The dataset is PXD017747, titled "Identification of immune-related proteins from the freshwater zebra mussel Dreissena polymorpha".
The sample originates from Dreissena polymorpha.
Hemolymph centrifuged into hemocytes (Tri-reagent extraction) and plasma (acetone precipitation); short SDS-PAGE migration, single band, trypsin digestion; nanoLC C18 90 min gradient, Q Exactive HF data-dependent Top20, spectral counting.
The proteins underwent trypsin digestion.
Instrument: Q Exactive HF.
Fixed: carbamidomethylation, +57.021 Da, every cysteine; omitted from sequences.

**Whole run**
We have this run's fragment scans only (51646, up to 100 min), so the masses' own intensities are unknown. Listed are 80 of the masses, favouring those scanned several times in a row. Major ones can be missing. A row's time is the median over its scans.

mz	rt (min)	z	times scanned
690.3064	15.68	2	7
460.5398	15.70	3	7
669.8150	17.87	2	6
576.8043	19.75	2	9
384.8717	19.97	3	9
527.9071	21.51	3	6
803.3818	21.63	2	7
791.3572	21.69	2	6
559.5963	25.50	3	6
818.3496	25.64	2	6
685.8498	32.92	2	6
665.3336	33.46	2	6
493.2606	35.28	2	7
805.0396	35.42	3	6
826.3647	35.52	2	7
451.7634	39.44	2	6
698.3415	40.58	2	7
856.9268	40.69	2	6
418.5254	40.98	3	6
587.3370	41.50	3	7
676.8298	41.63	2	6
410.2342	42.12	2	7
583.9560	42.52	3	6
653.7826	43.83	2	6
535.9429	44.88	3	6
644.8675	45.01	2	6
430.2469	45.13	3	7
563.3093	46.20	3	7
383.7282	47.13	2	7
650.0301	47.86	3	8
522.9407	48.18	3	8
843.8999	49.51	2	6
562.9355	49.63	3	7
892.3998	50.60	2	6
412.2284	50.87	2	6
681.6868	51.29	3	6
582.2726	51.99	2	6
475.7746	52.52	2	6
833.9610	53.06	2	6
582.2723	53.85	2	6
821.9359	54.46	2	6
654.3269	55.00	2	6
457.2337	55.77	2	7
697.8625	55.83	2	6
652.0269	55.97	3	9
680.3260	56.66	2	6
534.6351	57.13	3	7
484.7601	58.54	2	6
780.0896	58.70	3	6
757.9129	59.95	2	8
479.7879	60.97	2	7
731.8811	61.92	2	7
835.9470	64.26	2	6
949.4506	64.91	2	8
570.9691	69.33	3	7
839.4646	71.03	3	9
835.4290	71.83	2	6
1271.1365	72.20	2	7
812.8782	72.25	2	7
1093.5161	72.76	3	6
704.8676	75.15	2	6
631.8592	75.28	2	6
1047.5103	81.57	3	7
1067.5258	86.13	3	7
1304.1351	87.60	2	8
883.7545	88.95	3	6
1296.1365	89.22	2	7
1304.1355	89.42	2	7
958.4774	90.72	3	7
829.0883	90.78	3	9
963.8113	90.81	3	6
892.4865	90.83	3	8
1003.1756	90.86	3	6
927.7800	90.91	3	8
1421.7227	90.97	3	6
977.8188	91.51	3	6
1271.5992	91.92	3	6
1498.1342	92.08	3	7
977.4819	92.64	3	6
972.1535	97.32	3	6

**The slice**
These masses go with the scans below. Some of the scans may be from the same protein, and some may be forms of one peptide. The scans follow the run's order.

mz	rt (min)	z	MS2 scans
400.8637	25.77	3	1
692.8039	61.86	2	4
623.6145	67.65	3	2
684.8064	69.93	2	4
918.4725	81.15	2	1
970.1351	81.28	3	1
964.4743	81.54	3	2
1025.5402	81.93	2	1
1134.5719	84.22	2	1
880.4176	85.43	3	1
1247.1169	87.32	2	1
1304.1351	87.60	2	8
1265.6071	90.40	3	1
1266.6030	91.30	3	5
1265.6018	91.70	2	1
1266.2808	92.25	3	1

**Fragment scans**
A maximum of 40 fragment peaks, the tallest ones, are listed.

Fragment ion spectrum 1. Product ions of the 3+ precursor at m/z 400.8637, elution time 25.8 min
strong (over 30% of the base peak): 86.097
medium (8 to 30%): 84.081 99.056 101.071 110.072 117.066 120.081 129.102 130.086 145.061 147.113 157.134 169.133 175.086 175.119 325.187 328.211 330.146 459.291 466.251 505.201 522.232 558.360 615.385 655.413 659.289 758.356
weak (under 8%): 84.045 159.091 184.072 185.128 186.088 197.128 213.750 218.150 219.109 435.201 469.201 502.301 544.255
Assignments: 175.119: y1 +R; 522.232: y3 +W[Dioxidation]E; 659.289: y4 +H; 330.146: y4++; 758.356: y5 +V; 544.255: y9++; 505.201: y3-NH3; 435.201: y6-NH3++; 84.045: imm. E-H2O; 86.097: imm. L/I; 101.071: imm. Q; 110.072: imm. H; 159.091: imm. W
Sequences that fit:
  IGSGQVHW[Dioxidation]ER	90%
Source protein: Alpha-2-macroglobulin (DPMN_107739, A0A9D4K7I7)

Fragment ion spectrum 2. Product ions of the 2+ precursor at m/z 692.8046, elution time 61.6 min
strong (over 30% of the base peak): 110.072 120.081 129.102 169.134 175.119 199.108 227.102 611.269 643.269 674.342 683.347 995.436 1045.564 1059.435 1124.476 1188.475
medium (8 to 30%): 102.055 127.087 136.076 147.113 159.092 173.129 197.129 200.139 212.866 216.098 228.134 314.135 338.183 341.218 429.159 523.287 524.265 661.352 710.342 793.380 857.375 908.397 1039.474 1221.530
Assignments: 175.119: y1 +R; 338.183: y2 +Y; 524.265: y3 +W; 710.342: y4 +W; 857.375: y5 +M[Oxidation]; 1059.435: y7 +SD; 1188.475: y8 +E; 643.269: y9++ +P; 197.129: b2 +VP; 793.380: y5-CH4SO; 995.436: y7-CH4SO; 1124.476: y8-CH4SO; 1221.530: y9-CH4SO; 611.269: y9-CH4SO++; 169.134: a2; 314.135: int PES; 429.159: int PESD; 102.055: imm. E; 136.076: imm. Y; 159.092: imm. W
Sequences that fit:
  VPESDM[Oxidation]WWYR	99%
Source protein: Alpha-2-macroglobulin (DPMN_107739, A0A9D4K7I7)

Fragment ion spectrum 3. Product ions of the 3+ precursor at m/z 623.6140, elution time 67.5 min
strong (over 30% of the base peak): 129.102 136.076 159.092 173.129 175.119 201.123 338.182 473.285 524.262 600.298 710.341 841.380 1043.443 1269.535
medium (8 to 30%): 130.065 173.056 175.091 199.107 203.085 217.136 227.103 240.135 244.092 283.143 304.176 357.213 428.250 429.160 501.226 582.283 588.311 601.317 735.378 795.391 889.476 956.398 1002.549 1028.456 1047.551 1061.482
Compared with scan 2, this peptide measures about 484.23 Da heavier. The peaks in common include that scan's y1, y2, y3 and y4.
Assignments: 175.119: y1 +R; 338.182: y2 +Y; 524.262: y3 +W; 710.341: y4 +W; 841.380: y5 +M; 1043.443: y7 +SD; 1269.535: y9 +PE; 173.056: b2 +GN[Deamidated]; 244.092: b3 +A; 501.226: b5 +EK; 600.298: b6 +V; 1028.456: b10; 582.283: b6-H2O; 199.107: int PE-CO; 227.103: int PE; 357.213: int EKV; 428.250: int AEKV; 429.160: int PESD; 136.076: imm. Y; 159.092: imm. W
Sequences that fit:
  GN[Deamidated]AEKVPESDMWWYR	98%
Source protein: Alpha-2-macroglobulin (DPMN_107739, A0A9D4K7I7)

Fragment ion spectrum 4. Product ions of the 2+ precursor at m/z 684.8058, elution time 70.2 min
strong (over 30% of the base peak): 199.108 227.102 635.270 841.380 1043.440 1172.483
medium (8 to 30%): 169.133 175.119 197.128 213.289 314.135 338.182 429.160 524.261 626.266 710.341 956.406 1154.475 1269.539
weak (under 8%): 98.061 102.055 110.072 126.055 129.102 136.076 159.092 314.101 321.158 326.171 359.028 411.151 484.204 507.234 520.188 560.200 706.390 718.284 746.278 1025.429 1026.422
Against scan 2, this peptide measures about 16.00 Da lighter. The peaks in common include that scan's b2, y1, y2, y3 and y4. Moved by the same mass, divided by the ion's charge: scan 2's y5 to 841.380, y7 to 1043.440, y8 to 1172.483, y9++ to 635.270.
Assignments: 175.119: y1 +R; 338.182: y2 +Y; 524.261: y3 +W; 710.341: y4 +W; 841.380: y5 +M; 956.406: y6 +D; 1043.440: y7 +S; 1172.483: y8 +E; 1269.539: y9 +P; 635.270: y9++; 197.128: b2 +VP; 326.171: b3 +E; 321.158: y2-NH3; 507.234: y3-NH3; 1025.429: y7-H2O; 1026.422: y7-NH3; 1154.475: y8-H2O; 626.266: y9-H2O++; 169.133: a2; 199.108: int PE-CO; 227.102: int PE; 314.135: int PES; 429.160: int PESD; 520.188: int SDMW; 560.200: int PESDM; 746.278: int PESDMW; 102.055: imm. E; 136.076: imm. Y; 159.092: imm. W
Sequences that fit:
  VPESDMWWYR	99%
Source protein: Alpha-2-macroglobulin (DPMN_107739, A0A9D4K7I7)

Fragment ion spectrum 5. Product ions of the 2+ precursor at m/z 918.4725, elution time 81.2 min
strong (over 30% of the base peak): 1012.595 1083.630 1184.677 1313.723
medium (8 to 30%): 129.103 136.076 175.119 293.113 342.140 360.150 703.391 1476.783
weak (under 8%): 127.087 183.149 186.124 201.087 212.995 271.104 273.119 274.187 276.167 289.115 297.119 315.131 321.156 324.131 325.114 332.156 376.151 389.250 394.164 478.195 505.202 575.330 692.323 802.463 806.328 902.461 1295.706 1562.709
Assignments: 175.119: y1 +R; 276.167: y2 +T; 389.250: y3 +L; 575.330: y4 +W; 703.391: y5 +Q; 802.463: y6 +V; 1012.595: y8 +PI; 1083.630: y9 +A; 1184.677: y10 +T; 1313.723: y11 +E; 1476.783: y12 +Y; 289.115: b4; 360.150: b5 +A; 1295.706: y11-H2O; 271.104: b4-H2O; 342.140: b5-H2O; 505.202: b6-H2O; 806.328: b9-H2O; 332.156: a5; 273.119: int SGGA; 293.113: int YE; 376.151: int YET-H2O; 394.164: int YET; 136.076: imm. Y
Sequences that fit:
  SSGGAYETAPIVQWLTR	99%
Source protein: Alpha-2-macroglobulin (DPMN_107739, A0A9D4K7I7)

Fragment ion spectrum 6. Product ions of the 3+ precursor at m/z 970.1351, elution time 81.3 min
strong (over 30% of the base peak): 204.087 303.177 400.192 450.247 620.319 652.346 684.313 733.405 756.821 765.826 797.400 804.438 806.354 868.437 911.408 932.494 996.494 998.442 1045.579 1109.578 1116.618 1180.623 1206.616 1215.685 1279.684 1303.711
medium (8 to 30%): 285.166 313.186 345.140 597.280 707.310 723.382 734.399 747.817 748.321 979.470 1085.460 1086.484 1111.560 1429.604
Assignments: 303.177: y3 +GAR; 450.247: y4 +F; 597.280: y5 +M[Oxidation]; 684.313: y6 +S; 797.400: y7 +L; 868.437: y8 +A; 996.494: y9 +Q; 1109.578: y10 +L; 1180.623: y11 +A; 1279.684: y12 +V; 400.192: b3 +Q[Deamidated]RN; 707.310: b6 +SYG; 911.408: b8 +GF; 998.442: b9 +S; 1085.460: b10 +S; 1429.604: b13 +TQD; 765.826: b14++ +T; 285.166: y3-H2O; 620.319: y6-CH4SO; 733.405: y7-CH4SO; 804.438: y8-CH4SO; 932.494: y9-CH4SO; 979.470: y9-NH3; 1045.579: y10-CH4SO; 1116.618: y11-CH4SO; 1215.685: y12-CH4SO; 756.821: b14-H2O++; 806.354: b15-H2O++; 313.186: int ALQ; 345.140: int TQD
Sequences that fit:
  Q[Deamidated]RNSYGGFSSTQDTVVALQALSM[Oxidation]FGAR	50%
  QRN[Deamidated]SYGGFSSTQDTVVALQALSM[Oxidation]FGAR	45%
The doubt is over which residue is modified.
Source protein: Alpha-2-macroglobulin (DPMN_107739, A0A9D4K7I7)

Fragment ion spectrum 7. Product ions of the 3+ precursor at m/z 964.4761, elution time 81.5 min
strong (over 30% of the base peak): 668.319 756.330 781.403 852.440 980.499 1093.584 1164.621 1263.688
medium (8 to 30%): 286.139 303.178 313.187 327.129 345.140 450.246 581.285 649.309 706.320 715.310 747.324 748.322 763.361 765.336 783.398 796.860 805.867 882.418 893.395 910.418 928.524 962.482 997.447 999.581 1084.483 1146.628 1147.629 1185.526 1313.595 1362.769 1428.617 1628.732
Assignments: 303.178: y3 +GAR; 450.246: y4 +F; 581.285: y5 +M; 668.319: y6 +S; 781.403: y7 +L; 852.440: y8 +A; 980.499: y9 +Q; 1093.584: y10 +L; 1164.621: y11 +A; 1263.688: y12 +V; 1362.769: y13 +V; 649.309: b5; 910.418: b8 +GGF; 997.447: b9 +S; 1084.483: b10 +S; 1185.526: b11 +T; 1313.595: b12 +Q; 1428.617: b13 +D; 765.336: b14++ +T; 1628.732: b15 +V; 962.482: y9-H2O; 893.395: b8-NH3; 756.330: b14-H2O++; 805.867: b15-H2O++; 882.418: a8; 313.187: int ALQ; 327.129: int TQD-H2O; 345.140: int TQD
Sequences that fit:
  QRNSYGGFSSTQDTVVALQALSMFGAR	95%
Source protein: Alpha-2-macroglobulin (DPMN_107739, A0A9D4K7I7)

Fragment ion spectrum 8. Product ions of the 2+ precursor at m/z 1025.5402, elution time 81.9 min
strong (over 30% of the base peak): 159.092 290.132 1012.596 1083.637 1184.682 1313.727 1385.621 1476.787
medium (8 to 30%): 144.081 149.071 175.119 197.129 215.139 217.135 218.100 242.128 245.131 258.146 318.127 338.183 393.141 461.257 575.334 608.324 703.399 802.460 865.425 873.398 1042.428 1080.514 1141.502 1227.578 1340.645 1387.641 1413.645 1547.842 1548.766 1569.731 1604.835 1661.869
Against scan 5, this peptide measures about 214.14 Da heavier. The peaks in common include scan 5's y1, y4, y6, y8, y9, y10, y11 and y12.
Assignments: 175.119: y1 +R; 575.334: y4 +WLT; 802.460: y6 +VQ; 1012.596: y8 +PI; 1083.637: y9 +A; 1184.682: y10 +T; 1313.727: y11 +E; 1476.787: y12 +Y; 1604.835: y14 +GA; 1661.869: y15 +G; 215.139: b2 +LT; 197.129: b2-H2O; 159.092: imm. W
Sequences that fit:
  LTSSGGAYETAPIVQWLTR	99%
Source protein: Alpha-2-macroglobulin (DPMN_107739, A0A9D4K7I7)

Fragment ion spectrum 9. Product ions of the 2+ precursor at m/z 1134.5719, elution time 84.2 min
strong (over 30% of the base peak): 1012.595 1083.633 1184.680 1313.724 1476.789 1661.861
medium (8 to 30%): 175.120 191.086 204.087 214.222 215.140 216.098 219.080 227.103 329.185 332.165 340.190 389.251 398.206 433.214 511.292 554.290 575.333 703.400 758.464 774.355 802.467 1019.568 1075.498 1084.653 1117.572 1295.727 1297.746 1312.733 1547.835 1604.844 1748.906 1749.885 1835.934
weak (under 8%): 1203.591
Against scan 8, the neutral mass is about 218.06 Da heavier. Recurring here: scan 8's y6, y8, y9, y10, y11, y12, y14 and y15. Moved by the same mass: that scan's b2 to 433.214 (b4 here).
Assignments: 175.120: y1 +R; 389.251: y3 +LT; 575.333: y4 +W; 703.400: y5 +Q; 802.467: y6 +V; 1012.595: y8 +PI; 1083.633: y9 +A; 1184.680: y10 +T; 1313.724: y11 +E; 1476.789: y12 +Y; 1547.835: y13 +A; 1604.844: y14 +G; 1661.861: y15 +G; 1748.906: y16 +S; 1835.934: y17 +S; 219.080: b2 +SM; 332.165: b3 +L; 433.214: b4 +T; 1295.727: y11-H2O; 774.355: b9-H2O; 191.086: a2; 215.140: int LT
Sequences that fit:
  SMLTSSGGAYETAPIVQWLTR	99%
Source protein: Alpha-2-macroglobulin (DPMN_107739, A0A9D4K7I7)

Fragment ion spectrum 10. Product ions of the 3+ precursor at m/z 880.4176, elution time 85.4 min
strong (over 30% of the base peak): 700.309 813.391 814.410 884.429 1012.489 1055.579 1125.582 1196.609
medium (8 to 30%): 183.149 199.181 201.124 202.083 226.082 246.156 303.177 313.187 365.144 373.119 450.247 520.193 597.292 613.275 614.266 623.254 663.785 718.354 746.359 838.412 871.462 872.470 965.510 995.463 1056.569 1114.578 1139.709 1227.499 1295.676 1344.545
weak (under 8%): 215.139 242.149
Assignments: 246.156: y2 +AR; 303.177: y3 +G; 450.247: y4 +F; 613.275: y5 +M[Dioxidation]; 700.309: y6 +S; 813.391: y7 +L; 884.429: y8 +A; 1012.489: y9 +Q; 1125.582: y10 +L; 1196.609: y11 +A; 1295.676: y12 +V; 202.083: b2 +NS; 365.144: b3 +Y; 995.463: y9-NH3; 1227.499: b12-H2O; 201.124: int TV; 242.149: int LQ; 313.187: int ALQ
Sequences that fit:
  NSYGGFSSTQDTVVALQALSM[Dioxidation]FGAR	90%
Source protein: Alpha-2-macroglobulin (DPMN_107739, A0A9D4K7I7)

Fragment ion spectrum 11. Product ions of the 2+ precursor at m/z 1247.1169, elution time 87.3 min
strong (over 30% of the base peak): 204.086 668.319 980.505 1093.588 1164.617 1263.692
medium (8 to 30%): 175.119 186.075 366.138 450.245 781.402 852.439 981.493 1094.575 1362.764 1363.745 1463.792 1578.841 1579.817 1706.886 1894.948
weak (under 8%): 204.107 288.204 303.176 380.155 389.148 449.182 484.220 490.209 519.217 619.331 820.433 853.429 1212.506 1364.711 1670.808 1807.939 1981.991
Compared with scan 7, this peptide measures about 398.19 Da lighter. The peaks in common include scan 7's y6, y7, y8, y9, y10, y11, y12 and y13.
Assignments: 175.119: y1 +R; 303.176: y3 +GA; 450.245: y4 +F; 668.319: y6 +SM; 781.402: y7 +L; 852.439: y8 +A; 980.505: y9 +Q; 1093.588: y10 +L; 1164.617: y11 +A; 1263.692: y12 +V; 1362.764: y13 +V; 1463.792: y14 +T; 1578.841: y15 +D; 1706.886: y16 +Q; 1807.939: y17 +T; 1894.948: y18 +S; 1981.991: y19 +S; 1212.506: b12-H2O
Sequences that fit:
  SYGGFSSTQDTVVALQALSMFGAR	90%
Source protein: Alpha-2-macroglobulin (DPMN_107739, A0A9D4K7I7)

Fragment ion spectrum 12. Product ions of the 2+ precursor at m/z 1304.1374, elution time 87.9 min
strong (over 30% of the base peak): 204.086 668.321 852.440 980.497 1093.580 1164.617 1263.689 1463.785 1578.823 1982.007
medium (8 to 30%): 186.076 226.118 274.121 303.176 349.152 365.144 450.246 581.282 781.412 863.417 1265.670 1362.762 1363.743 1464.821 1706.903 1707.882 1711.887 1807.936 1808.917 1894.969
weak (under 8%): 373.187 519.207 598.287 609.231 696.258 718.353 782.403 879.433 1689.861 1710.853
Compared with scan 10, the neutral mass is about 31.97 Da lighter. The peaks in common include scan 10's b3, y3 and y4. Moved by the same mass: that scan's y7 to 781.412, y8 to 852.440, y9 to 980.497, y11 to 1164.617, y12 to 1263.689.
Assignments: 303.176: y3 +GAR; 450.246: y4 +F; 581.282: y5 +M; 668.321: y6 +S; 781.412: y7 +L; 852.440: y8 +A; 980.497: y9 +Q; 1093.580: y10 +L; 1164.617: y11 +A; 1263.689: y12 +V; 1362.762: y13 +V; 1463.785: y14 +T; 1578.823: y15 +D; 1706.903: y16 +Q; 1807.936: y17 +T; 1894.969: y18 +S; 1982.007: y19 +S; 365.144: b3 +NSY; 1689.861: y16-NH3; 609.231: b6-NH3; 696.258: b7-NH3; 349.152: int GGFS
Sequences that fit:
  NSYGGFSSTQDTVVALQALSMFGAR	90%
Source protein: Alpha-2-macroglobulin (DPMN_107739, A0A9D4K7I7)

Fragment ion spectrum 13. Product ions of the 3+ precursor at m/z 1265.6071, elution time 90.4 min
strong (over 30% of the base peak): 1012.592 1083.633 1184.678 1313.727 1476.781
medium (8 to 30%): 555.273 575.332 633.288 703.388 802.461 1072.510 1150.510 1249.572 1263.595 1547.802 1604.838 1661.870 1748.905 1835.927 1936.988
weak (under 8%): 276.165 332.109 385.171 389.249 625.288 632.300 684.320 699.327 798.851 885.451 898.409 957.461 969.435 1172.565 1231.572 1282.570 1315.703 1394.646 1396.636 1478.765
Assignments: 276.165: y2 +TR; 389.249: y3 +L; 575.332: y4 +W; 703.388: y5 +Q; 802.461: y6 +V; 1012.592: y8 +PI; 1083.633: y9 +A; 1184.678: y10 +T; 1313.727: y11 +E; 1476.781: y12 +Y; 1547.802: y13 +A; 1604.838: y14 +G; 1661.870: y15 +G; 1748.905: y16 +S; 1835.927: y17 +S; 1936.988: y18 +T; 555.273: b6; 684.320: b7 +E; 1150.510: b11; 1249.572: b12 +V; 898.409: b9-H2O; 969.435: b10-H2O; 1231.572: b12-H2O; 385.171: int PSAE
Sequences that fit:
  APSAEVEMTAYVMMSM[Oxidation]LTSSGGAYETAPIVQWLTR	30%
  APSAEVEMTAYVMM[Oxidation]SMLTSSGGAYETAPIVQWLTR	30%
  APSAEVEMTAYVM[Oxidation]MSMLTSSGGAYETAPIVQWLTR	25%
The doubt is over which residue is modified.
Source protein: Alpha-2-macroglobulin (DPMN_107739, A0A9D4K7I7)

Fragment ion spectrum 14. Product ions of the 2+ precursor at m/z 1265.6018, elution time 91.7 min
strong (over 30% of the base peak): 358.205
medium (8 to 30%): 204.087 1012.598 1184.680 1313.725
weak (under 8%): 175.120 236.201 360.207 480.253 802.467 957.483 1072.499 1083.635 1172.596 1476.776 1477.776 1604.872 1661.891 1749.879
Compared with scan 9, the neutral mass is about 262.06 Da heavier. Recurring here: scan 9's y6, y8, y9, y10, y11, y12, y14 and y15.
Assignments: 175.120: y1 +R; 802.467: y6; 1012.598: y8 +PI; 1083.635: y9 +A; 1184.680: y10 +T; 1313.725: y11 +E; 1476.776: y12 +Y; 1604.872: y14 +GA; 1661.891: y15 +G; 1477.776: y12 M+1
Sequences that fit:
  MMSMLTSSGGAYETAPIVQWLTR	90%
Source protein: Alpha-2-macroglobulin (DPMN_107739, A0A9D4K7I7)

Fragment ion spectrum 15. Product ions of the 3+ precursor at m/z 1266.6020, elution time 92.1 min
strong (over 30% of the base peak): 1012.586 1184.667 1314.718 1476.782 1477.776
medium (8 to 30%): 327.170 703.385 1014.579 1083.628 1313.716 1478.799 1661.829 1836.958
Assignments: 703.385: y5; 1012.586: y8 +PIV; 1083.628: y9 +A; 1184.667: y10 +T; 1313.716: y11 +E; 1476.782: y12 +Y; 327.170: b4; 1314.718: y11 M+1; 1477.776: y12 M+1
Sequences that fit:
  APSAEVEM[Oxidation]TAYVMMSMLTSSGGAYETAPIVQWLTR with an M+3 precursor	15%
  APSAEVEMTAYVMMSM[Oxidation]LTSSGGAYETAPIVQWLTR with an M+3 precursor	15%
  APSAEVEMTAYVM[Oxidation]MSMLTSSGGAYETAPIVQWLTR with an M+3 precursor	15%
  APSAEVEMTAYVMM[Oxidation]SMLTSSGGAYETAPIVQWLTR with an M+3 precursor	15%
The doubt is over which residue is modified.
Source protein: Alpha-2-macroglobulin (DPMN_107739, A0A9D4K7I7), if the peptide is right

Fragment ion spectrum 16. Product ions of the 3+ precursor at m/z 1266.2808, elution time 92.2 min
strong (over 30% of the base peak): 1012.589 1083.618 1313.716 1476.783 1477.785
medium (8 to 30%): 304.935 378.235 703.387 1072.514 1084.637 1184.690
Assignments: 703.387: y5; 1012.589: y8 +PIV; 1083.618: y9 +A; 1184.690: y10 +T; 1313.716: y11 +E; 1476.783: y12 +Y; 1477.785: y12 M+1
Sequences that fit:
  APSAEVEM[Oxidation]TAYVMMSMLTSSGGAYETAPIVQWLTR with an M+2 precursor	15%
  APSAEVEMTAYVM[Oxidation]MSMLTSSGGAYETAPIVQWLTR with an M+2 precursor	15%
  APSAEVEMTAYVMMSM[Oxidation]LTSSGGAYETAPIVQWLTR with an M+2 precursor	15%
  APSAEVEMTAYVMM[Oxidation]SMLTSSGGAYETAPIVQWLTR with an M+2 precursor	15%
The doubt is over which residue is modified.
Source protein: Alpha-2-macroglobulin (DPMN_107739, A0A9D4K7I7), if the peptide is right

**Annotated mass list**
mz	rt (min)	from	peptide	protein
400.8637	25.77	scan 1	IGSGQVHW[Dioxidation]ER	Alpha-2-macroglobulin (A0A9D4K7I7)
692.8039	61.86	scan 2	VPESDM[Oxidation]WWYR	Alpha-2-macroglobulin (A0A9D4K7I7)
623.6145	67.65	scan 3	GN[Deamidated]AEKVPESDMWWYR	Alpha-2-macroglobulin (A0A9D4K7I7)
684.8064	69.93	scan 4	VPESDMWWYR	Alpha-2-macroglobulin (A0A9D4K7I7)
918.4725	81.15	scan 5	SSGGAYETAPIVQWLTR	Alpha-2-macroglobulin (A0A9D4K7I7)
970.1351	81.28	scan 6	Q[Deamidated]RNSYGGFSSTQDTVVALQALSM[Oxidation]FGAR (site uncertain)	Alpha-2-macroglobulin (A0A9D4K7I7)
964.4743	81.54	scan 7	QRNSYGGFSSTQDTVVALQALSMFGAR	Alpha-2-macroglobulin (A0A9D4K7I7)
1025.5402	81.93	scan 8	LTSSGGAYETAPIVQWLTR	Alpha-2-macroglobulin (A0A9D4K7I7)
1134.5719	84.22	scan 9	SMLTSSGGAYETAPIVQWLTR	Alpha-2-macroglobulin (A0A9D4K7I7)
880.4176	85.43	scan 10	NSYGGFSSTQDTVVALQALSM[Dioxidation]FGAR	Alpha-2-macroglobulin (A0A9D4K7I7)
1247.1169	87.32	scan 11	SYGGFSSTQDTVVALQALSMFGAR	Alpha-2-macroglobulin (A0A9D4K7I7)
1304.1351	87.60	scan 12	NSYGGFSSTQDTVVALQALSMFGAR	Alpha-2-macroglobulin (A0A9D4K7I7)
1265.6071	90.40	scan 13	APSAEVEMTAYVMMSM[Oxidation]LTSSGGAYETAPIVQWLTR (site uncertain)	Alpha-2-macroglobulin (A0A9D4K7I7)
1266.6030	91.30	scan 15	APSAEVEM[Oxidation]TAYVMMSMLTSSGGAYETAPIVQWLTR with an M+3 precursor (only a guess)	Alpha-2-macroglobulin (A0A9D4K7I7), if the peptide is right
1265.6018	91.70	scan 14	MMSMLTSSGGAYETAPIVQWLTR	Alpha-2-macroglobulin (A0A9D4K7I7)
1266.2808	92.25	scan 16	APSAEVEM[Oxidation]TAYVMMSMLTSSGGAYETAPIVQWLTR with an M+2 precursor (only a guess)	Alpha-2-macroglobulin (A0A9D4K7I7), if the peptide is right

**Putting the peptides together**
- Scans 1, 2, 3, 4, 5, 6, 7, 8, 9, 10, 11, 12, 13 and 14: 11 peptides of Alpha-2-macroglobulin (DPMN_107739, A0A9D4K7I7). These scans cover residues 1320-1406 of its 1786 residues. Scans 15 and 16 may belong here too.